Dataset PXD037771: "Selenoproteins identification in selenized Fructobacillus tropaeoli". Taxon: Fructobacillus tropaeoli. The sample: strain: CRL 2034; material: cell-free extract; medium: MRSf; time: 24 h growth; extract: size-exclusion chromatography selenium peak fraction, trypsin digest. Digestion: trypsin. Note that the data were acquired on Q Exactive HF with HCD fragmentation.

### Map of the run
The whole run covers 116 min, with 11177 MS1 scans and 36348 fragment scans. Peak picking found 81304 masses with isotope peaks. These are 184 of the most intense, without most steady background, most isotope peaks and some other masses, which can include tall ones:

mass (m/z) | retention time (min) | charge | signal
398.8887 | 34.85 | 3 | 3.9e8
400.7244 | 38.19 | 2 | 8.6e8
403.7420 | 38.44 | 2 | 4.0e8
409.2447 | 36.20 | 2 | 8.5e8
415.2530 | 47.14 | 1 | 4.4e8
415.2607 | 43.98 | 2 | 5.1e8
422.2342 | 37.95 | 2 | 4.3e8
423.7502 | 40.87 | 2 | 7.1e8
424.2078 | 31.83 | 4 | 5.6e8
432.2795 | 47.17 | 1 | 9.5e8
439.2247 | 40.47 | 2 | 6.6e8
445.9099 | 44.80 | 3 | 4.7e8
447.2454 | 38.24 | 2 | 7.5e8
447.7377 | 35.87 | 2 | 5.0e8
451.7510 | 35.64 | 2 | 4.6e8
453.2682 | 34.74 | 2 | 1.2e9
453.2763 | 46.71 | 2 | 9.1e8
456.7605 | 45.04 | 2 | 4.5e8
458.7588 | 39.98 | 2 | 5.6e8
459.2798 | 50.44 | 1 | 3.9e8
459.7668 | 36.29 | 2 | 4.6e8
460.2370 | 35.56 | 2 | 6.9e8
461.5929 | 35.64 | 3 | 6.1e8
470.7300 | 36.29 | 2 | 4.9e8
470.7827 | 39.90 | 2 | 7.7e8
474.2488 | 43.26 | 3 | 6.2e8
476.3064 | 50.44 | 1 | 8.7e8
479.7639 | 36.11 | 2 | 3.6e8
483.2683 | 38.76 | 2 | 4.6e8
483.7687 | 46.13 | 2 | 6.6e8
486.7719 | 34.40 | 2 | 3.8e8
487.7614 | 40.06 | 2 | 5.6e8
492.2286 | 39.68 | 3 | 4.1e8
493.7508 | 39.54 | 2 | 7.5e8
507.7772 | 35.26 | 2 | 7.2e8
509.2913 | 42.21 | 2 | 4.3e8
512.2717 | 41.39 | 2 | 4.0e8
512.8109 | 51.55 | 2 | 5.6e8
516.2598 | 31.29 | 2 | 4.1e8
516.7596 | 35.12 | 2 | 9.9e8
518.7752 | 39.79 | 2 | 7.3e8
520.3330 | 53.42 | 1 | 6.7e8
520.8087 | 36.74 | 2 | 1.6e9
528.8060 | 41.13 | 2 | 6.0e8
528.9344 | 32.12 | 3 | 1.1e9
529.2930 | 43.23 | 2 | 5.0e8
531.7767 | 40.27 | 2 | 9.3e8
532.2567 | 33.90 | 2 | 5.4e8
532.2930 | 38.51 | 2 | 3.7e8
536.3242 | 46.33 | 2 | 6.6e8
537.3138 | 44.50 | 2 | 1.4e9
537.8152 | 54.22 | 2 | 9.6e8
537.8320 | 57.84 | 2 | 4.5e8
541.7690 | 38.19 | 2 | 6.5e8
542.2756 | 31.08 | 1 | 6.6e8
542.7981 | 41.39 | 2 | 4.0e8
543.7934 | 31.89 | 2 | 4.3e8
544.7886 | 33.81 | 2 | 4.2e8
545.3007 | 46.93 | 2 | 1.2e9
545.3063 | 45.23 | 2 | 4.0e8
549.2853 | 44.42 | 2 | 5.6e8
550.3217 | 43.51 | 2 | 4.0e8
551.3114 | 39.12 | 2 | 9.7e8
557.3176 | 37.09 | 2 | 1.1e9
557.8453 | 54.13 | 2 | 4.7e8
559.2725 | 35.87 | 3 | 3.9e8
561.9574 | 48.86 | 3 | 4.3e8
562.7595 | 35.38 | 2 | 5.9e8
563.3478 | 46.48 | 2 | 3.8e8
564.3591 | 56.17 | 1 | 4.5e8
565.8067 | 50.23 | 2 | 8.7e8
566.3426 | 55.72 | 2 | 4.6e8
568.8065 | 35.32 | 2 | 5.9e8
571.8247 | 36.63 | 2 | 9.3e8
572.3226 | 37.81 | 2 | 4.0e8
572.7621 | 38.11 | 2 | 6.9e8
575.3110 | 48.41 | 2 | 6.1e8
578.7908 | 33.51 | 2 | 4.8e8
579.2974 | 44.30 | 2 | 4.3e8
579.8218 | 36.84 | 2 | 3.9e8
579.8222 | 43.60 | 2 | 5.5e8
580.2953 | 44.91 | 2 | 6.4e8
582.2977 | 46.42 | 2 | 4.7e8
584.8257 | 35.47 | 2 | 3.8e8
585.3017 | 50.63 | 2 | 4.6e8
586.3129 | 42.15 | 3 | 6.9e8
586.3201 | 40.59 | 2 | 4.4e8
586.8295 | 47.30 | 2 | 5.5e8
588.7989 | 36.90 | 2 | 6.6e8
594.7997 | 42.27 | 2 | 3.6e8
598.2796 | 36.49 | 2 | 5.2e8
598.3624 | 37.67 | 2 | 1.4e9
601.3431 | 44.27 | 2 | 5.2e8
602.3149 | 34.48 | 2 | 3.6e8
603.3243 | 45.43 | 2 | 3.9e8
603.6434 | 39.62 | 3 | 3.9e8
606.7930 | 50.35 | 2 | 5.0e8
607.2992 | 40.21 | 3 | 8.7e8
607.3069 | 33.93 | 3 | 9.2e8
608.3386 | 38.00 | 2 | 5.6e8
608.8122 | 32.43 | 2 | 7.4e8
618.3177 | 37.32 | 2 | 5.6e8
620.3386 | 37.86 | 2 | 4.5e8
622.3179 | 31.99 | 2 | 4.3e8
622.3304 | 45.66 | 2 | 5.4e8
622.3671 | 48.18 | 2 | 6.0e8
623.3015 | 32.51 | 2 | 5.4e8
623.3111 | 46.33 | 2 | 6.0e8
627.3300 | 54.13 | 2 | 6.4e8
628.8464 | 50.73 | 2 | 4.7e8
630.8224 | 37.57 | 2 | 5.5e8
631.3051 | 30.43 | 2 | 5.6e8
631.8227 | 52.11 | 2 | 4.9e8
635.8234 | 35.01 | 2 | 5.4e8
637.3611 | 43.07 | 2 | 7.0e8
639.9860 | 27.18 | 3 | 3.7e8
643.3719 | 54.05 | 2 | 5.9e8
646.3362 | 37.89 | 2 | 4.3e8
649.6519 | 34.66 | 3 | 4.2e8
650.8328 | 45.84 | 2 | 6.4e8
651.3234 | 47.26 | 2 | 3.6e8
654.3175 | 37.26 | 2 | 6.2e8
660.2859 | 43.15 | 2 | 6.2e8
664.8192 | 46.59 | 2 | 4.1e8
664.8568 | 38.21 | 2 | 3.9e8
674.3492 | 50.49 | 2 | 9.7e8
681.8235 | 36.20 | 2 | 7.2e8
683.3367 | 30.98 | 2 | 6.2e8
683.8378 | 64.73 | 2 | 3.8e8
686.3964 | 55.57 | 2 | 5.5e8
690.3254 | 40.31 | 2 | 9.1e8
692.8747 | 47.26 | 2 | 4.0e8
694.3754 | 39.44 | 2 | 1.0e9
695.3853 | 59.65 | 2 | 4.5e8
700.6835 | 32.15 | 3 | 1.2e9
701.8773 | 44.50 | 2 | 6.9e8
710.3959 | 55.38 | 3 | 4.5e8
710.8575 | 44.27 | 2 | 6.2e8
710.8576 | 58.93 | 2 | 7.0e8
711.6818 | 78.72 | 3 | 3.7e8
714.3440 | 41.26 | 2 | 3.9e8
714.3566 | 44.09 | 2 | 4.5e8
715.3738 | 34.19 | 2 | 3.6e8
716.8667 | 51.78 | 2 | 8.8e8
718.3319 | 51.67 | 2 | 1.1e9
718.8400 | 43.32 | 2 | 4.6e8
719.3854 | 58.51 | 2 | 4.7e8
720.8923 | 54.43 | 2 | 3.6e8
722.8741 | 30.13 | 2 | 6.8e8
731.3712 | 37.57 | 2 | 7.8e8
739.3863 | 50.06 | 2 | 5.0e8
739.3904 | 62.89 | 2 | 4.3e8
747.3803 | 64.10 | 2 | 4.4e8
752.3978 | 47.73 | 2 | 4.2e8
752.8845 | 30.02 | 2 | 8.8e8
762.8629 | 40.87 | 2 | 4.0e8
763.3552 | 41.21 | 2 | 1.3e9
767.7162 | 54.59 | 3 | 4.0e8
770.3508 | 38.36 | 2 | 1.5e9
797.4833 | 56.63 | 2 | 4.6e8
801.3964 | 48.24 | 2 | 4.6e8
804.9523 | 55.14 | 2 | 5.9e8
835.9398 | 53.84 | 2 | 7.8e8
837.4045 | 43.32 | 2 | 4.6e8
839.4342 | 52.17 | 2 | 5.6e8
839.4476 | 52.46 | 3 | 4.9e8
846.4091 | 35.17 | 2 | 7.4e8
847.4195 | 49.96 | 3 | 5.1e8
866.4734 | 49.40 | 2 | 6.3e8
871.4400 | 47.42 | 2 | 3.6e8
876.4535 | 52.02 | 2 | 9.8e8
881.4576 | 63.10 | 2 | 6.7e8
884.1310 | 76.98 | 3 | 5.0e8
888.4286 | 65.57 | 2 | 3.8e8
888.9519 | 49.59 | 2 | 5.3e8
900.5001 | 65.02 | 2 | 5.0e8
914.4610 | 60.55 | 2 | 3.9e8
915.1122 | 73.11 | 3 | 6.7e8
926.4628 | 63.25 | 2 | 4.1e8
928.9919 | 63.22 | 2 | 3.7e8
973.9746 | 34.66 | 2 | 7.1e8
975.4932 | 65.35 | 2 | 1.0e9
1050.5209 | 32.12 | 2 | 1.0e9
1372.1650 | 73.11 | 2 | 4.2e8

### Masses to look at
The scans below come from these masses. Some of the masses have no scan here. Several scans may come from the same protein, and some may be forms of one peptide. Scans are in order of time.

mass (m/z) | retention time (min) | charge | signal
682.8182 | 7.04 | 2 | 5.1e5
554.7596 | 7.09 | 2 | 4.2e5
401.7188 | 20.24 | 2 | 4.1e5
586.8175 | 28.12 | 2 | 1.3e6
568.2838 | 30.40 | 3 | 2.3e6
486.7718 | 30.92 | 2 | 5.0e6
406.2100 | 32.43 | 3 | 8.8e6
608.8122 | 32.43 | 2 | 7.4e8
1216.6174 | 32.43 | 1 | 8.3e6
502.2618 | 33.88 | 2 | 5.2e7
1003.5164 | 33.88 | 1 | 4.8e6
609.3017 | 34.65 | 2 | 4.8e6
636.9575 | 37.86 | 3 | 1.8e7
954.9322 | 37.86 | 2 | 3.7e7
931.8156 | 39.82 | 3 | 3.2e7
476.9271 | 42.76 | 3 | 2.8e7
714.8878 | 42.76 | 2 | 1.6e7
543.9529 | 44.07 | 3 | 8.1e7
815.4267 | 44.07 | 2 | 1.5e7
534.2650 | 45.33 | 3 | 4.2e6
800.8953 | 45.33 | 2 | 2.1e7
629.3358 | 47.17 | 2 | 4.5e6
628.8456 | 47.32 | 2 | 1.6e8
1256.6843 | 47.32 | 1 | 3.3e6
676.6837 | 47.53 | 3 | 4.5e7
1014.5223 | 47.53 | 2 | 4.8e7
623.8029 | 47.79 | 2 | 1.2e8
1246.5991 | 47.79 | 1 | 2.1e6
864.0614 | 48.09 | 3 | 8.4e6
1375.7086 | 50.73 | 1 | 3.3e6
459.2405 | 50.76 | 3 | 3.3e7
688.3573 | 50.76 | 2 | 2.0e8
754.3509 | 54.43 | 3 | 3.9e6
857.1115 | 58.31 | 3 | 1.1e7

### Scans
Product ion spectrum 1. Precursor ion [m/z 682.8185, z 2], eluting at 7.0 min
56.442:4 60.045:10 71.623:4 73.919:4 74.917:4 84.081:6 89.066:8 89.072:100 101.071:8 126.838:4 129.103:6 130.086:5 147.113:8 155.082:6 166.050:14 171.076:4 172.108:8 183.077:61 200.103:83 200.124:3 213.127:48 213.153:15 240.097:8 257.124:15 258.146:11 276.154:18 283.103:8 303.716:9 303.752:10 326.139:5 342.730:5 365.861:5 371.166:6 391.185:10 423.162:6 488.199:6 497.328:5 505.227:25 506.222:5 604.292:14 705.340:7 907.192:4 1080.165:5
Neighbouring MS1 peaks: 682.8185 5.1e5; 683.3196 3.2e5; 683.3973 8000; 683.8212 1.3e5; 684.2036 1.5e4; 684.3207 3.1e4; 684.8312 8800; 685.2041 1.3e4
Matched peaks:
imm S 60.045
imm K-NH3 84.081
imm Q 101.071
y1-H2O+ 129.103
y1-NH3+ 130.086
y1+ 147.113
a2+ 172.108
b2-NH3+ 183.077
b2+ 200.103
b3-NH3+ 240.097
b3+ 257.124
y2-H2O+ 258.146
y2+ 276.154
b4+ 371.166
y3+ 391.185
y4-NH3+ 488.199
y4+ 505.227
y5+ 604.292
y6+ 705.340
Putative peptide: AQGNSTTTVNDEK (high, 99%)

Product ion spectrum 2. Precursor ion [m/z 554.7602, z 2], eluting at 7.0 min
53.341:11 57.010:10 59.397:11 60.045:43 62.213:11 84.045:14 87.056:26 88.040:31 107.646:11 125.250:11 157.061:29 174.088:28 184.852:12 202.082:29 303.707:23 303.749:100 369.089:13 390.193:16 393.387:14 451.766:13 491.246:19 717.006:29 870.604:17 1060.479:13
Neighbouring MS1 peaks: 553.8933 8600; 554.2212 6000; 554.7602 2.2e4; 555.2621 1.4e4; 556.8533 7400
Matched peaks:
imm S 60.045
imm E-H2O 84.045
a1+ 87.056
imm D 88.040
a2+ 174.088
b2+ 202.082
y3+ 390.193
y4+ 491.246
Putative peptide: NSDTTVTNEK (medium, 75%)

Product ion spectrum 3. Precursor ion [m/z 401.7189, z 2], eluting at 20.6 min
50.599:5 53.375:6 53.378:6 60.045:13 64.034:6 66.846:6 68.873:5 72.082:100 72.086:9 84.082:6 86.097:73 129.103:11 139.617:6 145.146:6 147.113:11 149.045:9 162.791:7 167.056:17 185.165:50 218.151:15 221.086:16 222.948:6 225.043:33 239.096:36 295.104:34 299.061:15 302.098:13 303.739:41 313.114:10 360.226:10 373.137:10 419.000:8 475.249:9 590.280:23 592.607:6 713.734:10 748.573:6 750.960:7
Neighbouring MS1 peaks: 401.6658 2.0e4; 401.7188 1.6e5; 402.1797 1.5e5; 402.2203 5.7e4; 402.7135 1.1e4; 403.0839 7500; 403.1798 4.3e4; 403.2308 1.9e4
Matched peaks:
imm V 72.082
imm K-NH3 84.082
imm L/I 86.097
y1-H2O+ 129.103
y1+ 147.113
a2+ 185.165
y2+ 218.151
DDA internal 302.098
y4+ 360.226
DDAA internal 373.137
y5+ 475.249
y6+ 590.280
Putative peptide: VIDDAAAK (fairly high, 85%)

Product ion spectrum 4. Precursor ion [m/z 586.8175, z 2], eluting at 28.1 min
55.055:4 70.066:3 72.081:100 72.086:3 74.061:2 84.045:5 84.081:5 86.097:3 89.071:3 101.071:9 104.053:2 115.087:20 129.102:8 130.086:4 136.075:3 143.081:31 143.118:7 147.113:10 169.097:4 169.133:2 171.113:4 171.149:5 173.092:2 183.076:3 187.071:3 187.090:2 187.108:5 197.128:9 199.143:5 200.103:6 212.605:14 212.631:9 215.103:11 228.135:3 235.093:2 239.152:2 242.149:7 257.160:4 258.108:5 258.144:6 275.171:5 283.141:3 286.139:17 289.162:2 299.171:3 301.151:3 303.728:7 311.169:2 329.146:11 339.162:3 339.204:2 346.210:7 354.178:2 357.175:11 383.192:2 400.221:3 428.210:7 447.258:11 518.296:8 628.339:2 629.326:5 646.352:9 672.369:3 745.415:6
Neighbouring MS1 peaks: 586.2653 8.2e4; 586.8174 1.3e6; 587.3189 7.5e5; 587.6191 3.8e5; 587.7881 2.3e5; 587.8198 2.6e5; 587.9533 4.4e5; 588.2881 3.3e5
Matched peaks:
imm V 72.081
imm T 74.061
imm Q-NH3 84.045
imm K-NH3 84.081
imm Q 101.071
a2+ 115.087
y1-H2O+ 129.102
y1-NH3+ 130.086
b2+ 143.081
AV-CO internal 143.118
y1+ 147.113
AV internal 171.113
AT internal 173.092
DA internal 187.071
VD-CO internal 187.108
QA internal 200.103
VD internal 215.103
VQ internal 228.135
b3+ 242.149
y2-H2O+ 257.160
y2-NH3+ 258.144
y2+ 275.171
QAT-H2O internal 283.141
AVD internal 286.139
AVQ internal 299.171
QAT internal 301.151
b4-H2O+ 339.162
y3+ 346.210
b4+ 357.175
y8-NH3++ 400.221
b5+ 428.210
y4+ 447.258
y5+ 518.296
y6-H2O+ 628.339
y6-NH3+ 629.326
y6+ 646.352
y7+ 745.415
Putative peptide: AAVDAVQATAQK (high, 99%)

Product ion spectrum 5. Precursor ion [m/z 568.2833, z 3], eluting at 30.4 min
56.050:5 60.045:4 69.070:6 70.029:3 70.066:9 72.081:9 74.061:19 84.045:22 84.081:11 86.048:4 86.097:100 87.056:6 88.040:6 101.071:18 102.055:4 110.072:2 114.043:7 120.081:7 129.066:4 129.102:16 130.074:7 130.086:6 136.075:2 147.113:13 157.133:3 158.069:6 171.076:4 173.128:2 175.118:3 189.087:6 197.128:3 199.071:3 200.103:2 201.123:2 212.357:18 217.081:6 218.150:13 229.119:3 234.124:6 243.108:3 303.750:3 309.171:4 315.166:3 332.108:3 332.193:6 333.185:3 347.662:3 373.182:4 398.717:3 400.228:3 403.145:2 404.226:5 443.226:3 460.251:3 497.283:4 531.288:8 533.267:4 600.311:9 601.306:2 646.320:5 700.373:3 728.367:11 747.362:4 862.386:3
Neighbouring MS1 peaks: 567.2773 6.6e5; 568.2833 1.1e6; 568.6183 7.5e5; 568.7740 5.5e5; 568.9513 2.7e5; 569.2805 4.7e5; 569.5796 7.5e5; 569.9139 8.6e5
Matched peaks:
y1++ 74.061
imm Q-NH3 84.045
imm K-NH3 84.081
imm L/I 86.097
imm N 87.056
imm D 88.040
imm Q 101.071
y1-H2O+ 129.102
y1-NH3+ 130.086
y1+ 147.113
a2+ 189.087
b2-H2O+ 199.071
AQ internal 200.103
y2-NH3+ 201.123
b2+ 217.081
y2+ 218.150
ID internal 229.119
NQ internal 243.108
y3-NH3+ 315.166
DTD internal 332.108
y3+ 332.193
b3+ 373.182
DTDA internal 403.145
y4-NH3+ 443.226
y4+ 460.251
y5+ 531.288
b5+ 600.311
y6+ 646.320
a6+ 700.373
b6+ 728.367
y7+ 747.362
y8+ 862.386
Putative peptide: TDRLNQIDTDAQNAK (high, 99%)

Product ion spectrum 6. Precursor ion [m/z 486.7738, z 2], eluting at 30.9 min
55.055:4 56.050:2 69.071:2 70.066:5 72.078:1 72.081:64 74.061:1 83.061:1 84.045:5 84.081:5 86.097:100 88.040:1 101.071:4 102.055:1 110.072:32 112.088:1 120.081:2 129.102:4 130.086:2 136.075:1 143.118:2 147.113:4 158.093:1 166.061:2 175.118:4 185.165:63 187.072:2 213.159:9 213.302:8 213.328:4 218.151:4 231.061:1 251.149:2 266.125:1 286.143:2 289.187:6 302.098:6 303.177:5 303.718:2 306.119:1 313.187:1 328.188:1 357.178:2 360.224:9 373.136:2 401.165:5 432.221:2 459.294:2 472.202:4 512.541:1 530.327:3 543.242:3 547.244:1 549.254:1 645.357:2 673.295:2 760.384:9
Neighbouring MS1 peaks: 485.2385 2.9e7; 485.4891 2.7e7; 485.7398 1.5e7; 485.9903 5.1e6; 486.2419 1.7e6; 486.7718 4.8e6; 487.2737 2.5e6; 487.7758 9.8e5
Matched peaks:
imm V 72.081
imm K-NH3 84.081
imm L/I 86.097
imm D 88.040
y1-H2O+ 129.102
y1-NH3+ 130.086
y1+ 147.113
a2+ 185.165
DA internal 187.072
b2+ 213.159
y2+ 218.151
DD internal 231.061
y3+ 289.187
DDA internal 302.098
AVAA internal 313.187
b3+ 328.188
DAVA internal 357.178
y4+ 360.224
DDAV internal 401.165
y5+ 459.294
y6+ 530.327
y7+ 645.357
y8+ 760.384
Putative peptide: VIDDAVAAAK (high, 99%)

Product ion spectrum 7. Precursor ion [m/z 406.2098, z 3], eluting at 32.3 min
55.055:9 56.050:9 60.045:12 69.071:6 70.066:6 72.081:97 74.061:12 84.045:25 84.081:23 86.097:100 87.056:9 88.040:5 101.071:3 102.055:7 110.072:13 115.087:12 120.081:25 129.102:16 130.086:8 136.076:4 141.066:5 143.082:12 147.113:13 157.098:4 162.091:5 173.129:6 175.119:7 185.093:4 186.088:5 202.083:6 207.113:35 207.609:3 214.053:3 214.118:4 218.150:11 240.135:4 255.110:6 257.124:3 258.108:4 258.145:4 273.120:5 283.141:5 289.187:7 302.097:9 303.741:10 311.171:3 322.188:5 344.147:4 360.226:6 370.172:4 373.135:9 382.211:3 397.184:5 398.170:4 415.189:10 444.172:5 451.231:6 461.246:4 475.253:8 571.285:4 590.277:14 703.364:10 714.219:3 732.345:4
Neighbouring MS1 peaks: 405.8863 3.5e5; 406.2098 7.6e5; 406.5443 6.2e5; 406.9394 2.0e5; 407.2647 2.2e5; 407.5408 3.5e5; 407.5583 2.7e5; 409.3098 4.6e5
Against scan 3, the neutral mass is about 414.18 Da heavier. The peaks in common include scan 3's y1+, y2+, y4+, y5+ and y6+.
Matched peaks:
imm S 60.045
imm V 72.081
y1++ 74.061
imm K-NH3 84.081
imm L/I 86.097
imm N 87.056
imm D 88.040
a2+ 115.087
y1-H2O+ 129.102
y1-NH3+ 130.086
b2+ 143.082
y1+ 147.113
AN internal 186.088
NS internal 202.083
b3+ 214.118
y2+ 218.150
ANS-H2O internal 255.110
AAN internal 257.124
DAA internal 258.108
ANS internal 273.120
y3+ 289.187
DDA internal 302.097
IDD internal 344.147
y4+ 360.226
DDAA internal 373.135
b5-H2O+ 397.184
b5-NH3+ 398.170
b5+ 415.189
y5+ 475.253
y6+ 590.277
y7+ 703.364
Putative peptide: AAANSVIDDAAAK (high, 99%)

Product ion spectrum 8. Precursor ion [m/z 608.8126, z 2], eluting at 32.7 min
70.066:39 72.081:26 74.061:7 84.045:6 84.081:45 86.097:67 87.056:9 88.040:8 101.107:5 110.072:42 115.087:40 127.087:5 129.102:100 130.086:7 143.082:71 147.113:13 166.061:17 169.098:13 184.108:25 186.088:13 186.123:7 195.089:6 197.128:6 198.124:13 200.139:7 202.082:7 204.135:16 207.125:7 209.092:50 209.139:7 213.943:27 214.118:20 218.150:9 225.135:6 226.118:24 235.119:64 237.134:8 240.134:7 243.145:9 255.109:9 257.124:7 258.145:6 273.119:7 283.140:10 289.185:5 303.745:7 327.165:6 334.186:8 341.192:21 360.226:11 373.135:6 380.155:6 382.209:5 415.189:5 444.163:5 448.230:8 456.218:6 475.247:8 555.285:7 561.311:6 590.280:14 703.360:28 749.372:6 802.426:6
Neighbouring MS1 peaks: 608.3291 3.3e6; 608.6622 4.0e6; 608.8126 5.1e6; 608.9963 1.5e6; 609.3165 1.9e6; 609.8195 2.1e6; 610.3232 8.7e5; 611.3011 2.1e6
The same neutral mass as scan 7, in a different charge state and at about the same time. The peaks in common include that scan's b5+, y1+, y2+, y3+, y4+, y5+, y6+ and y7+.
Matched peaks:
imm V 72.081
imm K-NH3 84.081
imm L/I 86.097
imm N 87.056
imm D 88.040
imm K 101.107
a2+ 115.087
y1-H2O+ 129.102
y1-NH3+ 130.086
b2+ 143.082
y1+ 147.113
a3+ 186.123
y2-H2O+ 200.139
b3+ 214.118
y2+ 218.150
ANS-H2O internal 255.109
AAN internal 257.124
ANS internal 273.119
y3+ 289.185
y4+ 360.226
DDAA internal 373.135
b5+ 415.189
y5+ 475.247
y6+ 590.280
y7+ 703.360
y8+ 802.426
Putative peptide: AAANSVIDDAAAK (high, 99%)

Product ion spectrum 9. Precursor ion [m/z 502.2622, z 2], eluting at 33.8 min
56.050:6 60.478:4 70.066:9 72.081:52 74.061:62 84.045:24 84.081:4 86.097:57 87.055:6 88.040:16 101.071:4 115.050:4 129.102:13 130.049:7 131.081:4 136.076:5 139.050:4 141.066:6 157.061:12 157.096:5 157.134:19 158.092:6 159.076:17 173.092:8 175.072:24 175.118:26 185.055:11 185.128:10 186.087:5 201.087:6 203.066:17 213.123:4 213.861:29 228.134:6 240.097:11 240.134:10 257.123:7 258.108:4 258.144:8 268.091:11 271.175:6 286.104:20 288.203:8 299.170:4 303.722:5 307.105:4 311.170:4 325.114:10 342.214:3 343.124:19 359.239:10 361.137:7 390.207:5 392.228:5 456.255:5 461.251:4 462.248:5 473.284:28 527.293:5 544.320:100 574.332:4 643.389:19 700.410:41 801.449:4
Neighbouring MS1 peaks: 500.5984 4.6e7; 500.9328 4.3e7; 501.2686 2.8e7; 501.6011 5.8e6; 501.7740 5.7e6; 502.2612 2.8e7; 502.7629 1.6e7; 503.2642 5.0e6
Matched peaks:
imm V 72.081
imm T 74.061
imm L/I 86.097
imm N 87.055
a1+ 88.040
GV-CO internal 129.102
TG-CO internal 131.081
TG-H2O internal 141.066
GV internal 157.096
AL-CO internal 157.134
y1-NH3+ 158.092
TG internal 159.076
a2+ 175.072
y1+ 175.118
b2-H2O+ 185.055
AL internal 185.128
AN internal 186.087
b2+ 203.066
GVA internal 228.134
TGV-H2O internal 240.134
ANA internal 257.123
TGV internal 258.144
y2-NH3+ 271.175
b3-H2O+ 286.104
y2+ 288.203
NAL internal 299.170
y3-NH3+ 342.214
b4-H2O+ 343.124
y3+ 359.239
b4+ 361.137
y8-H2O++ 392.228
y4-NH3+ 456.255
y4+ 473.284
y5-NH3+ 527.293
y5+ 544.320
y6+ 643.389
y7+ 700.410
Putative peptide: DSTGVANALR (high, 99%)

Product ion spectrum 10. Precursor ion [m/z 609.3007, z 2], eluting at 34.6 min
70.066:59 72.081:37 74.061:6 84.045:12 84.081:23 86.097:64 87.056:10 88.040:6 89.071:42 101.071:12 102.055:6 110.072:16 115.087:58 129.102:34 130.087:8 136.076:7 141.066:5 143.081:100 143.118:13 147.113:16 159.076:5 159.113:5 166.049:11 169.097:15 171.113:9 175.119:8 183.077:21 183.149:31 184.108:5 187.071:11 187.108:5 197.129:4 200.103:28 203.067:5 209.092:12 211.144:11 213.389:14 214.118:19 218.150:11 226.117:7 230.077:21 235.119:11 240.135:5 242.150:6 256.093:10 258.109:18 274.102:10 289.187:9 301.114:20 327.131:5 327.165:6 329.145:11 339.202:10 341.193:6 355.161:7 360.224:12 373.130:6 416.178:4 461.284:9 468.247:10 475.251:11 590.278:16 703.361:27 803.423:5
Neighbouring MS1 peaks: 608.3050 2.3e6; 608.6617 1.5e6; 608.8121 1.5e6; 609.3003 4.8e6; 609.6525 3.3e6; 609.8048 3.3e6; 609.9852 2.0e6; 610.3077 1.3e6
Against scan 8, the neutral mass is about 0.98 Da heavier. The peaks in common include scan 8's b3+, y1+, y2+, y3+, y4+, y5+, y6+ and y7+.
Matched peaks:
imm V 72.081
imm K-NH3 84.081
imm L/I 86.097
imm D 88.040
a2+ 115.087
y1-H2O+ 129.102
y1-NH3+ 130.087
b2+ 143.081
y1+ 147.113
b3+ 214.118
y2+ 218.150
AN(+0.98)S-H2O internal 256.093
AAN(+0.98) internal 258.109
AN(+0.98)S internal 274.102
y3+ 289.187
b4+ 329.145
y4+ 360.224
b5+ 416.178
y5+ 475.251
y6+ 590.278
y7+ 703.361
Putative peptide: AAAN(+0.98)SVIDDAAAK (fairly high, 90%)

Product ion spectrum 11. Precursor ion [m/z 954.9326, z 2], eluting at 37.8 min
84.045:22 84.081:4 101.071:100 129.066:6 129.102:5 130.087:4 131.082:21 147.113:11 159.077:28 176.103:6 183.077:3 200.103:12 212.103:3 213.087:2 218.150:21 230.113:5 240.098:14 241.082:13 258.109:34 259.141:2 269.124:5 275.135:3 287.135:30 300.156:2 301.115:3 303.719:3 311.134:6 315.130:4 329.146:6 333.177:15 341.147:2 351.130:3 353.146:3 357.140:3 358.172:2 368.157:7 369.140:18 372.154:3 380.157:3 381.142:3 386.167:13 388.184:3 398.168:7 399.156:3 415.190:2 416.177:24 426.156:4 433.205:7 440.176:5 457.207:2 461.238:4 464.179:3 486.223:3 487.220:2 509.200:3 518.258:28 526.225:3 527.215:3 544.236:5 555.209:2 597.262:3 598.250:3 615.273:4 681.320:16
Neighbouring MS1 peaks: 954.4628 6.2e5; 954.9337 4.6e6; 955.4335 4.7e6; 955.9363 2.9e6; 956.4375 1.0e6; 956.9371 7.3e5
Matched peaks:
imm E-H2O 84.045
imm K-NH3 84.081
imm Q 101.071
y1-H2O+ 129.102
y1-NH3+ 130.087
a2+ 131.082
y1+ 147.113
b2+ 159.077
AQ internal 200.103
y2+ 218.150
QE-CO internal 230.113
QE-H2O internal 240.098
QE internal 258.109
a3+ 259.141
b3-H2O+ 269.124
b3+ 287.135
ADL internal 300.156
GQD internal 301.115
AQE-H2O internal 311.134
QAD internal 315.130
AQE internal 329.146
y3+ 333.177
QEQ-H2O internal 368.157
GQDA internal 372.154
QEQ internal 386.167
a4+ 388.184
b4-H2O+ 398.168
b4+ 416.177
AQEQ internal 457.207
y4+ 461.238
YGQD internal 464.179
y5+ 518.258
b5-H2O+ 526.225
b5-NH3+ 527.215
b5+ 544.236
b6-H2O+ 597.262
b6-NH3+ 598.250
b6+ 615.273
y6+ 681.320
Putative peptide: SAQEQADADLAQYGQDAK (high, 99%)

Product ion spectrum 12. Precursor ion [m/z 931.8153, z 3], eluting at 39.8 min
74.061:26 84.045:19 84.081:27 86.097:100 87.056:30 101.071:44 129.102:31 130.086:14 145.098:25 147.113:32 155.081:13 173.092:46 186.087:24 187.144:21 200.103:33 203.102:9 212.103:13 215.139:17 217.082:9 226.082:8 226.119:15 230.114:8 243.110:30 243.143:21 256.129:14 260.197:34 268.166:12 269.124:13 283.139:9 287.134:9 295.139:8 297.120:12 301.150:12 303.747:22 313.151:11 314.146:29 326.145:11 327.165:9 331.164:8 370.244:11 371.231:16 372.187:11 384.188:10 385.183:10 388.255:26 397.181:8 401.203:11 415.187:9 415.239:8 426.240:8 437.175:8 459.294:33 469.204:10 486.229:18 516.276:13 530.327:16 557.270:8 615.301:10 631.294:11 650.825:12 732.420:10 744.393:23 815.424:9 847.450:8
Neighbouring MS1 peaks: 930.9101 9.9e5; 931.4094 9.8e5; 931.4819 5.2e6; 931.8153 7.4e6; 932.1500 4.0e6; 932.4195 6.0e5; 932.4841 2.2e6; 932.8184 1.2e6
Matched peaks:
y1++ 74.061
imm Q-NH3 84.045
imm K-NH3 84.081
imm L/I 86.097
imm N 87.056
imm Q 101.071
y1-H2O+ 129.102
y1-NH3+ 130.086
a2+ 145.098
y1+ 147.113
b2-H2O+ 155.081
b2+ 173.092
NA internal 186.087
TL-CO internal 187.144
AQ internal 200.103
TT internal 203.102
AGT-H2O internal 212.103
TL internal 215.139
TD internal 217.082
AGT internal 230.114
QN internal 243.110
NK internal 243.143
y2+ 260.197
b3-H2O+ 269.124
TAQ-H2O internal 283.139
b3+ 287.134
TAQ internal 301.150
AQN internal 314.146
y3-H2O+ 370.244
y3-NH3+ 371.231
ATAQ internal 372.187
AQNA internal 385.183
y3+ 388.255
TDIA internal 401.203
y4+ 459.294
b5+ 516.276
y5+ 530.327
b12++ 615.301
b6+ 631.294
b13++ 650.825
y7+ 732.420
b7+ 744.393
b8+ 815.424
y8+ 847.450
Putative peptide: ATNKTDIATAQNAGTATLTTDTTAAQLK via the M+1 peak (high, 99%)

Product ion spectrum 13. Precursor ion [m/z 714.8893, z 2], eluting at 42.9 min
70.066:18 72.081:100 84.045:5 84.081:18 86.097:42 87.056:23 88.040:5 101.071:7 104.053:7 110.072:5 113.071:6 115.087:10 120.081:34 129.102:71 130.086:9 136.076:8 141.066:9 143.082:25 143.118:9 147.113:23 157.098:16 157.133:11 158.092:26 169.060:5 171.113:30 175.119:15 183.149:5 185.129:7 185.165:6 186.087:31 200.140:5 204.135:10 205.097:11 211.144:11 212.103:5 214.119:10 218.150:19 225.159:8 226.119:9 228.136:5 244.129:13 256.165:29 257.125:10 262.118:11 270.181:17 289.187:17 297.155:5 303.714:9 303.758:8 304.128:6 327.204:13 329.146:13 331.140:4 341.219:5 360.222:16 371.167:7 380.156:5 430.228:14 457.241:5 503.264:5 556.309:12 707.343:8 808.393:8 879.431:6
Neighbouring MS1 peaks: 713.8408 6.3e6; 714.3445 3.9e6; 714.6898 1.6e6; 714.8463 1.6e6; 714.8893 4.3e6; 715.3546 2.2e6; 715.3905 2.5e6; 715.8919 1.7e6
Against scan 6, this peptide measures about 456.23 Da heavier. Shared peaks include scan 6's y1+, y2+, y3+ and y4+.
Matched peaks:
imm V 72.081
imm K-NH3 84.081
imm L/I 86.097
imm D 88.040
a2+ 115.087
y1-H2O+ 129.102
y1-NH3+ 130.086
b2+ 143.082
y1+ 147.113
y2-H2O+ 200.140
b3+ 214.119
y2+ 218.150
y3+ 289.187
b4+ 329.146
y4+ 360.222
b5+ 457.241
b6+ 556.309
Putative peptide: AAADKVIDDAVAAAK (high, 99%)

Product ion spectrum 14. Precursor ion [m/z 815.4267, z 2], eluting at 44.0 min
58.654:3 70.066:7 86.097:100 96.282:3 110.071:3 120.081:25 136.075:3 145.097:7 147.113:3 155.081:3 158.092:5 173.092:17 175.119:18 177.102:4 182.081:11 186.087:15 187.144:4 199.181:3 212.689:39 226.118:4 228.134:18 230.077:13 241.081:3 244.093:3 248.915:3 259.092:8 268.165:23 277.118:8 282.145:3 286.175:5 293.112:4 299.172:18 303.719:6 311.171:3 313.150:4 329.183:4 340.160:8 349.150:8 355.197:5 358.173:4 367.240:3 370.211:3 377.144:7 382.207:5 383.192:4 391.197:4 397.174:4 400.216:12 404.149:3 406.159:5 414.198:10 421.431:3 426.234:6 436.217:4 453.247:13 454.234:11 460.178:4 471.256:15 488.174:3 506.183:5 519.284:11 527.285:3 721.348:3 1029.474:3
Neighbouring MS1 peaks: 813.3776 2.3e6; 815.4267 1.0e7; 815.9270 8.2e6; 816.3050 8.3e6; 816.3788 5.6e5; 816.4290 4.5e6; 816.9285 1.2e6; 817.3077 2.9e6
Matched peaks:
imm P 70.066
imm L/I 86.097
a2+ 145.097
b2-H2O+ 155.081
y1-NH3+ 158.092
b2+ 173.092
y1+ 175.119
NA internal 186.087
IN internal 228.134
b3-H2O+ 268.165
b3+ 286.175
INA internal 299.172
TIN-H2O internal 311.171
TIN internal 329.183
b4-H2O+ 382.207
b4-NH3+ 383.192
y3+ 391.197
b4+ 400.216
NALD internal 414.198
b5-H2O+ 453.247
b5-NH3+ 454.234
b5+ 471.256
y4+ 519.284
y6+ 721.348
y9-NH3+ 1029.474
Putative peptide: ATINALDPLSDKTDR (high, 99%)

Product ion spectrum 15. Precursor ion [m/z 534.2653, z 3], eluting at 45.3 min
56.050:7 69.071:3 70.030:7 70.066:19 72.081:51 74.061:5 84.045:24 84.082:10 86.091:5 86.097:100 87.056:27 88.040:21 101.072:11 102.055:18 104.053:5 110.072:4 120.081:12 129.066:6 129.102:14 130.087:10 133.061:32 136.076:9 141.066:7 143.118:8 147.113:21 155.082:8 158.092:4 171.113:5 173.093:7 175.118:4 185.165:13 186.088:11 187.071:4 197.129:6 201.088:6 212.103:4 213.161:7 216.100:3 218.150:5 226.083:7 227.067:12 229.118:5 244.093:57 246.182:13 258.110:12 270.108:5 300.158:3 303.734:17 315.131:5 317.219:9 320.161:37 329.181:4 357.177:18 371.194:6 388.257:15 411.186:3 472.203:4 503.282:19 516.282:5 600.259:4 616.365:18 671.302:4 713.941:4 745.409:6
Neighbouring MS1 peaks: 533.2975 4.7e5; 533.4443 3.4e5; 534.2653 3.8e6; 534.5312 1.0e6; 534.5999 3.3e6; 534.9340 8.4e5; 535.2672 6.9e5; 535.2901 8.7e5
Matched peaks:
imm V 72.081
y1++ 74.061
imm E-H2O 84.045
imm K-NH3 84.082
imm L/I 86.097
imm N 87.056
a1+ 88.040
imm Q 101.072
imm E 102.055
y1-H2O+ 129.102
y1-NH3+ 130.087
AV-CO internal 143.118
y1+ 147.113
AN-CO internal 158.092
AV internal 171.113
AE-CO internal 173.093
AN internal 186.088
DA internal 187.071
AE internal 201.088
a2+ 216.100
b2-H2O+ 226.083
b2-NH3+ 227.067
ID internal 229.118
b2+ 244.093
y2+ 246.182
DAA internal 258.110
IDA internal 300.158
DQA internal 315.131
y3+ 317.219
a3+ 329.181
b3+ 357.177
IDAA internal 371.194
y4+ 388.257
b4+ 472.203
y5+ 503.282
b5+ 600.259
y6+ 616.365
b6+ 671.302
y7+ 745.409
Putative peptide: DQIDQANAEIDAAVK (high, 99%)

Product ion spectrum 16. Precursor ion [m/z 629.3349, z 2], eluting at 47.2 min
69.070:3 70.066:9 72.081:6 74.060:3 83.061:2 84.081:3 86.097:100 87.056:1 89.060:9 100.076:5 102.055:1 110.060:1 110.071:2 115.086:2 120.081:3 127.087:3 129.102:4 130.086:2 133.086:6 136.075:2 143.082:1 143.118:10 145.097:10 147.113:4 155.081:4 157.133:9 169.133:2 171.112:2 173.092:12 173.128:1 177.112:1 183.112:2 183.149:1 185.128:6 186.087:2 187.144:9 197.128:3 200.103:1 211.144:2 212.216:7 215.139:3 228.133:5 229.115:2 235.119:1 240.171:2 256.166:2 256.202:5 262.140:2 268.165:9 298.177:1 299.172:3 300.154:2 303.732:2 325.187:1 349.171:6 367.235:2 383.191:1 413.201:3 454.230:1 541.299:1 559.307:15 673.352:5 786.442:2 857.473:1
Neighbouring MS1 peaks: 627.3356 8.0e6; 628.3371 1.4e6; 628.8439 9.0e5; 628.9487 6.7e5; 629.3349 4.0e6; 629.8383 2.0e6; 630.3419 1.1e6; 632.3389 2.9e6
Matched peaks:
imm P 70.066
imm T 74.060
imm K-NH3 84.081
imm L/I 86.097
imm N 87.056
y1-H2O+ 129.102
y1-NH3+ 130.086
a2+ 145.097
y1+ 147.113
b2-H2O+ 155.081
AL-CO internal 157.133
b2+ 173.092
PL-CO internal 183.149
AL internal 185.128
NA internal 186.087
TI-CO internal 187.144
TI-H2O internal 197.128
PL internal 211.144
TI internal 215.139
IN internal 228.133
y2+ 262.140
b3-H2O+ 268.165
PLS internal 298.177
INA internal 299.172
ALD internal 300.154
y3+ 349.171
b4-NH3+ 383.191
DPLS internal 413.201
b5-NH3+ 454.230
y5-H2O+ 541.299
y5+ 559.307
Putative peptide: ATINALDPLSDK (fairly high, 90%)

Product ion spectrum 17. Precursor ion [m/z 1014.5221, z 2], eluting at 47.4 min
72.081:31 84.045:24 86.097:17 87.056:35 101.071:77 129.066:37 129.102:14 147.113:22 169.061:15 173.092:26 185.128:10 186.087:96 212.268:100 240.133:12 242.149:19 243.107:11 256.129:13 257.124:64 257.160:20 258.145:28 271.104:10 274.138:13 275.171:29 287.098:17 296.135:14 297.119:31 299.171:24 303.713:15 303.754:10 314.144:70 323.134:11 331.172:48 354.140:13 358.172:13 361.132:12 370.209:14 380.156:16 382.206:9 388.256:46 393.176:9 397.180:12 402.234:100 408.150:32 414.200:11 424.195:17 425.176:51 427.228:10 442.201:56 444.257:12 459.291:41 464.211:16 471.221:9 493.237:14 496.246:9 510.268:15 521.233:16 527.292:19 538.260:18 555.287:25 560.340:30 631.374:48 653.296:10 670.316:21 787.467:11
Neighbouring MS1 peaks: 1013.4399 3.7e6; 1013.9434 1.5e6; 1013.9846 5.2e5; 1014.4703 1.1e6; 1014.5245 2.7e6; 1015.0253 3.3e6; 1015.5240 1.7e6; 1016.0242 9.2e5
Matched peaks:
imm V 72.081
imm Q-NH3 84.045
imm L/I 86.097
imm N 87.056
a2+ 101.071
b2+ 129.066
y1-H2O+ 129.102
y1+ 147.113
AT internal 173.092
AL internal 185.128
GQ internal 186.087
QI internal 242.149
GQG internal 243.107
b3+ 257.124
y2-H2O+ 257.160
y2-NH3+ 258.145
y2+ 275.171
b4-H2O+ 296.135
b4-NH3+ 297.119
GQI internal 299.171
b4+ 314.144
y3+ 388.256
GQID internal 414.200
b5-H2O+ 424.195
b5-NH3+ 425.176
QGQI internal 427.228
b5+ 442.201
y4+ 459.291
a6+ 527.292
b6-NH3+ 538.260
b6+ 555.287
y5+ 560.340
y6+ 631.374
b7-NH3+ 653.296
b7+ 670.316
y8+ 787.467
Putative peptide: AGQGQIDVATDANGVATALQK (high, 99%)

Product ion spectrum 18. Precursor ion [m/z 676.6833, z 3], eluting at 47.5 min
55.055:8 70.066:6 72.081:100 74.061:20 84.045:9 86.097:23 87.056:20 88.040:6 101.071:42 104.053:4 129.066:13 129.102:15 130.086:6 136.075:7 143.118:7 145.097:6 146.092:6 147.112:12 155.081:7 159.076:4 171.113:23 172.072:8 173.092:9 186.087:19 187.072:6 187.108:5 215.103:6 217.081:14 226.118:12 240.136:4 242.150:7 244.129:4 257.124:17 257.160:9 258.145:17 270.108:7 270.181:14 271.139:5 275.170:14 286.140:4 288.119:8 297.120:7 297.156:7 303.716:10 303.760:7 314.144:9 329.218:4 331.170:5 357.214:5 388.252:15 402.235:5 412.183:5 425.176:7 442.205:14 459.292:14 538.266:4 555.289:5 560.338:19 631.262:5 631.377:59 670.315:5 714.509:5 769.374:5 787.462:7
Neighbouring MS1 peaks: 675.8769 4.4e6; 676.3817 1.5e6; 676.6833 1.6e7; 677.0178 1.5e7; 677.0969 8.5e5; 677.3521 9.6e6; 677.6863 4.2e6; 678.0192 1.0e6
Same neutral mass as scan 17, in a different charge state and at about the same time. Recurring here: that scan's b7+, y1+, y2+, y3+, y4+, y5+, y6+ and y8+.
Matched peaks:
imm V 72.081
y1++ 74.061
imm Q-NH3 84.045
imm L/I 86.097
imm N 87.056
imm D 88.040
a2+ 101.071
b2+ 129.066
y1-H2O+ 129.102
y1-NH3+ 130.086
VA-CO internal 143.118
AT-CO internal 145.097
y1+ 147.112
AT-H2O internal 155.081
DA-CO internal 159.076
VA internal 171.113
NG internal 172.072
AT internal 173.092
GQ internal 186.087
DA internal 187.072
DV-CO internal 187.108
DV internal 215.103
TD internal 217.081
ATA-H2O internal 226.118
QI internal 242.150
ATA internal 244.129
b3+ 257.124
y2-H2O+ 257.160
y2-NH3+ 258.145
ATD-H2O internal 270.108
NGV internal 271.139
y2+ 275.170
DVA internal 286.140
ATD internal 288.119
b4-NH3+ 297.120
b4+ 314.144
y7-NH3++ 357.214
y3+ 388.252
b5-NH3+ 425.176
b5+ 442.205
y4+ 459.292
b6-NH3+ 538.266
b6+ 555.289
y5+ 560.338
y6+ 631.377
b7+ 670.315
b8+ 769.374
y8+ 787.462
Putative peptide: AGQGQIDVATDANGVATALQK (high, 99%)

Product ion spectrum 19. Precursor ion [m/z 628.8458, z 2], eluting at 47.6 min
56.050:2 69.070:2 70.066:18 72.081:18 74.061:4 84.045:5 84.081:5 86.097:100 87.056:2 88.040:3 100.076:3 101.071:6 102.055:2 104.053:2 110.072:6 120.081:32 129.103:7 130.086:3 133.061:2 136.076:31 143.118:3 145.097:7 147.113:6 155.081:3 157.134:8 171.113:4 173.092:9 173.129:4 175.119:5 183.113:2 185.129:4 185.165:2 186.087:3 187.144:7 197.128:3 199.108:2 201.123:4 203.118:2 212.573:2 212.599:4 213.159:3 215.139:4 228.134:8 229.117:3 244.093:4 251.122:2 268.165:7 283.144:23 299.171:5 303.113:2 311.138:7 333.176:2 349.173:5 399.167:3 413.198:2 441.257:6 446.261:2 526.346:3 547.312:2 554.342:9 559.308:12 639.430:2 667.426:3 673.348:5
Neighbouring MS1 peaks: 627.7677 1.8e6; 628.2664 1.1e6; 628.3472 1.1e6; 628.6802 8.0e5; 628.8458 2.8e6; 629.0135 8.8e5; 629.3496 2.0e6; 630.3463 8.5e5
Matched peaks:
imm P 70.066
imm T 74.061
imm K-NH3 84.081
imm L/I 86.097
imm N 87.056
imm D 88.040
y1-H2O+ 129.103
y1-NH3+ 130.086
a2+ 145.097
y1+ 147.113
b2-H2O+ 155.081
b2+ 173.092
b3-H2O+ 268.165
INA internal 299.171
y3+ 349.173
y5+ 559.308
y6+ 673.348
Putative peptide: ATINALNPLSDK (fairly high, 90%)

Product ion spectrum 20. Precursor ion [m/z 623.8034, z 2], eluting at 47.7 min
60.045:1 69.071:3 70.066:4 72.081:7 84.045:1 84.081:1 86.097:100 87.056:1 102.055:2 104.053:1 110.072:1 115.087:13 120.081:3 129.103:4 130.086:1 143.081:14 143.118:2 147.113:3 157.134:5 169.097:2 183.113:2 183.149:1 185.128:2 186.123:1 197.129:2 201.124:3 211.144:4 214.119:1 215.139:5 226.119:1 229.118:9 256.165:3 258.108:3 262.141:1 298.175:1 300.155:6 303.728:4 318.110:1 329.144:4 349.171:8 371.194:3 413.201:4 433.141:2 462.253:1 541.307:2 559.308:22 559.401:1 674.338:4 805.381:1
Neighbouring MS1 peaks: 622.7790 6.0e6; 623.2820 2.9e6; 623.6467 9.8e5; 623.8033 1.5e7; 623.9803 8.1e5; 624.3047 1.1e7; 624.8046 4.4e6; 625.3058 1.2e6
Matched peaks:
imm S 60.045
imm P 70.066
imm K-NH3 84.081
imm L/I 86.097
imm M 104.053
a2+ 115.087
y1-H2O+ 129.103
y1-NH3+ 130.086
b2+ 143.081
y1+ 147.113
AI-CO internal 157.134
LS-H2O internal 183.113
PL-CO internal 183.149
AI internal 185.128
LS internal 201.124
PL internal 211.144
ID internal 229.118
b3+ 256.165
y2+ 262.141
PLS internal 298.175
AID internal 300.155
DAM internal 318.110
y3+ 349.171
b4+ 371.194
DPLS internal 413.201
DAMD internal 433.141
y4+ 462.253
y5-H2O+ 541.307
y5+ 559.308
y6+ 674.338
y7+ 805.381
Putative peptide: AAIDAMDPLSDK (high, 99%)

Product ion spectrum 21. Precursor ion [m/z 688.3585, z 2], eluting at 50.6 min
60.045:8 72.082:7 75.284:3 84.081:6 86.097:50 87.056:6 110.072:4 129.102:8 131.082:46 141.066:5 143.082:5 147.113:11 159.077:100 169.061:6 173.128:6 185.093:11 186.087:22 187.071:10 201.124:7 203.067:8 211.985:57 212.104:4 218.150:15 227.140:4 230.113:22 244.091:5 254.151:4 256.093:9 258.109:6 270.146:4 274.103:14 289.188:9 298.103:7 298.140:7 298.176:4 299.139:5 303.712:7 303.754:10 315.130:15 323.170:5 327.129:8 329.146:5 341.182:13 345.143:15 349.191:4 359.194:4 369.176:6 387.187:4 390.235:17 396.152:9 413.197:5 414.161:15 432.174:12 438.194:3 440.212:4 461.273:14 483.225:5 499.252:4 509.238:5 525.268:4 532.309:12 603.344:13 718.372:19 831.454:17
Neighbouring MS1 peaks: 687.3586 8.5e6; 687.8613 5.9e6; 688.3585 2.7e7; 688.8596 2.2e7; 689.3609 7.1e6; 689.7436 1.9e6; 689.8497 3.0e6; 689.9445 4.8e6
Matched peaks:
a1+ 60.045
imm K-NH3 84.081
imm L/I 86.097
y1-H2O+ 129.102
a2+ 131.082
b2-H2O+ 141.066
AA internal 143.082
y1+ 147.113
b2+ 159.077
AD internal 187.071
y2-NH3+ 201.124
DS internal 203.067
b3-H2O+ 212.104
y2+ 218.150
b3+ 230.113
ADS-H2O internal 256.093
AAD internal 258.109
ADS internal 274.103
y3+ 289.188
b4-H2O+ 327.129
DAAA internal 329.146
b4+ 345.143
ADSI internal 387.187
y4+ 390.235
b5-H2O+ 414.161
b5+ 432.174
y5+ 461.273
y6+ 532.309
y7+ 603.344
y8+ 718.372
y9+ 831.454
Putative peptide: SAADSIIDAAATAAK (high, 99%)

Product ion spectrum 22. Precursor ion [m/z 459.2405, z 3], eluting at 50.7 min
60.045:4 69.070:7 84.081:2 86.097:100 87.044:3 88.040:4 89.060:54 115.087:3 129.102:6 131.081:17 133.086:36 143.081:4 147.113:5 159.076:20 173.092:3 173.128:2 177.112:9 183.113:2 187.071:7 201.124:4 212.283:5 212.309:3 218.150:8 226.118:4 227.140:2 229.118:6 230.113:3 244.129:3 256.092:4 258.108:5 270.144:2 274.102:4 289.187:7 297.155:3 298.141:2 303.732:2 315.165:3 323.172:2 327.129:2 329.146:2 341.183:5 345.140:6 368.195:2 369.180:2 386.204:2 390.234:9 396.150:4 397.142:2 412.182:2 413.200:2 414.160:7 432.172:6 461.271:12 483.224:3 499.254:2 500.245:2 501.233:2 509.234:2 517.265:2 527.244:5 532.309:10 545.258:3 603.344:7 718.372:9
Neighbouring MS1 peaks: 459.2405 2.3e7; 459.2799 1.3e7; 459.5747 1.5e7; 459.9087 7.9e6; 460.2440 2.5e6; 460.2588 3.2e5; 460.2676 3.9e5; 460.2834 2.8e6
Same neutral mass as scan 21, at another charge and at about the same time. Shared peaks include that scan's y1+, y2+, y3+, y4+, y5+, y6+, y7+ and y8+.
Matched peaks:
a1+ 60.045
imm K-NH3 84.081
imm L/I 86.097
imm D 88.040
AA-CO internal 115.087
y1-H2O+ 129.102
a2+ 131.081
AA internal 143.081
y1+ 147.113
b2+ 159.076
AT internal 173.092
AD internal 187.071
y2-NH3+ 201.124
y2+ 218.150
AAT-H2O internal 226.118
ID internal 229.118
b3+ 230.113
AAT internal 244.129
ADS-H2O internal 256.092
AAD internal 258.108
ADS internal 274.102
y3+ 289.187
AAAT internal 315.165
b4-H2O+ 327.129
DAAA internal 329.146
b4+ 345.140
y4+ 390.234
b5-H2O+ 414.160
b5+ 432.172
y5+ 461.271
a6+ 517.265
b6-H2O+ 527.244
y6+ 532.309
b6+ 545.258
y7+ 603.344
y8+ 718.372
Putative peptide: SAADSIIDAAATAAK (high, 99%)

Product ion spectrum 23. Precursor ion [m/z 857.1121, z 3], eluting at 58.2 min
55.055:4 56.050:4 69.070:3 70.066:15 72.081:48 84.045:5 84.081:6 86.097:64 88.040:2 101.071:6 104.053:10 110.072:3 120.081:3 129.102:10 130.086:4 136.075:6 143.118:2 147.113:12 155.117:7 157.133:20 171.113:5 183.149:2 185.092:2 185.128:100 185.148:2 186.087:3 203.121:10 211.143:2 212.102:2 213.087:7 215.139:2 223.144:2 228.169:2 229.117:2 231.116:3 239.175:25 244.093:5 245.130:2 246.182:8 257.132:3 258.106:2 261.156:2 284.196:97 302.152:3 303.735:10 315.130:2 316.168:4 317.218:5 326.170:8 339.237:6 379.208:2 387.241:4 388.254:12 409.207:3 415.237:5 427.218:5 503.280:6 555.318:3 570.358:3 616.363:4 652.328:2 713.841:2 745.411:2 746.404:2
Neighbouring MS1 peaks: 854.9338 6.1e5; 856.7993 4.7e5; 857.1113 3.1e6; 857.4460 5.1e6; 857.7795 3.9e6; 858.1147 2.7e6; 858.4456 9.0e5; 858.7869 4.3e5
Compared with scan 15, this peptide measures about 968.54 Da heavier. Recurring here: that scan's y1+, y2+, y3+, y4+, y5+, y6+ and y7+.
Matched peaks:
imm P 70.066
imm V 72.081
imm E-H2O 84.045
imm K-NH3 84.081
imm L/I 86.097
imm D 88.040
imm Q 101.071
imm M 104.053
y1-H2O+ 129.102
y1-NH3+ 130.086
VA-CO internal 143.118
y1+ 147.113
VA internal 171.113
PD-CO internal 185.092
AN internal 186.087
PD internal 213.087
LT internal 215.139
y2-H2O+ 228.169
DL internal 229.117
DQ internal 244.093
y2+ 246.182
DAA internal 258.106
b3+ 284.196
VAM internal 302.152
DQA internal 315.130
y3+ 317.218
PDL internal 326.170
a4+ 387.241
y4+ 388.254
b4+ 415.237
PDLT internal 427.218
y5+ 503.280
y6+ 616.363
y7+ 745.411
Putative peptide: IVAMPDLTKDQIDQANAEIDAAVK (fairly high, 90%)

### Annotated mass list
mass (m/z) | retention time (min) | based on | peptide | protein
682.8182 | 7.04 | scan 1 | AQGNSTTTVNDEK | Exopolysaccharide export protein/domain GumC/Wzc1 (GumC) (A0ABN9YNG7)
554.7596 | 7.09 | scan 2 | NSDTTVTNEK (uncertain) | Exopolysaccharide export protein/domain GumC/Wzc1 (GumC) (A0ABN9YNG7), if the peptide is right
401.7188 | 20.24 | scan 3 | VIDDAAAK | Exopolysaccharide export protein/domain GumC/Wzc1 (GumC) (A0ABN9YNG7)
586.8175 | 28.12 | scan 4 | AAVDAVQATAQK | Exopolysaccharide export protein/domain GumC/Wzc1 (GumC) (A0ABN9YNG7)
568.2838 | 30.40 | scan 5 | TDRLNQIDTDAQNAK | Exopolysaccharide export protein/domain GumC/Wzc1 (GumC) (A0ABN9YNG7)
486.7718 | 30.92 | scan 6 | VIDDAVAAAK | Exopolysaccharide export protein/domain GumC/Wzc1 (GumC) (A0ABN9YNG7)
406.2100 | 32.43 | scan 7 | AAANSVIDDAAAK | Exopolysaccharide export protein/domain GumC/Wzc1 (GumC) (A0ABN9YNG7)
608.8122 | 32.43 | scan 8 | AAANSVIDDAAAK | Exopolysaccharide export protein/domain GumC/Wzc1 (GumC) (A0ABN9YNG7)
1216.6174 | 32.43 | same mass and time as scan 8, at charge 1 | AAANSVIDDAAAK | Exopolysaccharide export protein/domain GumC/Wzc1 (GumC) (A0ABN9YNG7)
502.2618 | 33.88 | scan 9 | DSTGVANALR | Exopolysaccharide export protein/domain GumC/Wzc1 (GumC) (A0ABN9YNG7)
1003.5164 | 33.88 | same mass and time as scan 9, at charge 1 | DSTGVANALR | Exopolysaccharide export protein/domain GumC/Wzc1 (GumC) (A0ABN9YNG7)
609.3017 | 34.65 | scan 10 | AAAN(+0.98)SVIDDAAAK | Exopolysaccharide export protein/domain GumC/Wzc1 (GumC) (A0ABN9YNG7)
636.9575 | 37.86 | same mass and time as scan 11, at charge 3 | SAQEQADADLAQYGQDAK | Exopolysaccharide export protein/domain GumC/Wzc1 (GumC) (A0ABN9YNG7)
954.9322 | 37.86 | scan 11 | SAQEQADADLAQYGQDAK | Exopolysaccharide export protein/domain GumC/Wzc1 (GumC) (A0ABN9YNG7)
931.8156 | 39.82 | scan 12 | ATNKTDIATAQNAGTATLTTDTTAAQLK via the M+1 peak | Exopolysaccharide export protein/domain GumC/Wzc1 (GumC) (A0ABN9YNG7)
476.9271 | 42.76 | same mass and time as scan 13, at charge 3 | AAADKVIDDAVAAAK | Exopolysaccharide export protein/domain GumC/Wzc1 (GumC) (A0ABN9YNG7)
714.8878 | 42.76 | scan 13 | AAADKVIDDAVAAAK | Exopolysaccharide export protein/domain GumC/Wzc1 (GumC) (A0ABN9YNG7)
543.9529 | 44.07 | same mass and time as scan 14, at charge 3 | ATINALDPLSDKTDR | Exopolysaccharide export protein/domain GumC/Wzc1 (GumC) (A0ABN9YNG7)
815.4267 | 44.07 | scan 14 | ATINALDPLSDKTDR | Exopolysaccharide export protein/domain GumC/Wzc1 (GumC) (A0ABN9YNG7)
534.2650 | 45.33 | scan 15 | DQIDQANAEIDAAVK | Exopolysaccharide export protein/domain GumC/Wzc1 (GumC) (A0ABN9YNG7)
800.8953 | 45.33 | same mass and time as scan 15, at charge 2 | DQIDQANAEIDAAVK | Exopolysaccharide export protein/domain GumC/Wzc1 (GumC) (A0ABN9YNG7)
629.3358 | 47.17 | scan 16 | ATINALDPLSDK | Exopolysaccharide export protein/domain GumC/Wzc1 (GumC) (A0ABN9YNG7)
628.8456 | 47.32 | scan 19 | ATINALNPLSDK | Exopolysaccharide export protein/domain GumC/Wzc1 (GumC) (A0ABN9YNG7)
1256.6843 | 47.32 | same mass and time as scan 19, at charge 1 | ATINALNPLSDK | Exopolysaccharide export protein/domain GumC/Wzc1 (GumC) (A0ABN9YNG7)
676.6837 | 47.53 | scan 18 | AGQGQIDVATDANGVATALQK | Exopolysaccharide export protein/domain GumC/Wzc1 (GumC) (A0ABN9YNG7)
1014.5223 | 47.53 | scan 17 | AGQGQIDVATDANGVATALQK | Exopolysaccharide export protein/domain GumC/Wzc1 (GumC) (A0ABN9YNG7)
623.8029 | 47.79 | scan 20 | AAIDAMDPLSDK | Exopolysaccharide export protein/domain GumC/Wzc1 (GumC) (A0ABN9YNG7)
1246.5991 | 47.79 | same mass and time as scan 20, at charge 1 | AAIDAMDPLSDK | Exopolysaccharide export protein/domain GumC/Wzc1 (GumC) (A0ABN9YNG7)
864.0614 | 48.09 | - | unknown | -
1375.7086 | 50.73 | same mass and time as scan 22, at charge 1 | SAADSIIDAAATAAK | Exopolysaccharide export protein/domain GumC/Wzc1 (GumC) (A0ABN9YNG7)
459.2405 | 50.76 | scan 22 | SAADSIIDAAATAAK | Exopolysaccharide export protein/domain GumC/Wzc1 (GumC) (A0ABN9YNG7)
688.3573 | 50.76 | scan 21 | SAADSIIDAAATAAK | Exopolysaccharide export protein/domain GumC/Wzc1 (GumC) (A0ABN9YNG7)
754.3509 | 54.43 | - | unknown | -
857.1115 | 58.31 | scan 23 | IVAMPDLTKDQIDQANAEIDAAVK | Exopolysaccharide export protein/domain GumC/Wzc1 (GumC) (A0ABN9YNG7)

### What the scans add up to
- Scans 1, 3, 4, 5, 6, 7, 8, 9, 10, 11, 12, 13, 14, 15, 16, 17, 18, 19, 20, 21, 22 and 23: 18 peptides of Exopolysaccharide export protein/domain GumC/Wzc1 (GumC) (R53137_KAKDMLNK_00104, A0ABN9YNG7). These scans cover residues 3033-3074, 3108-3125, 3128-3151, 3162-3171, 3175-3186, 3197-3209, 3212-3223, 3256-3276, 3288-3327 and 3348-3375 of its 5165 residues. Scan 2 may belong here too.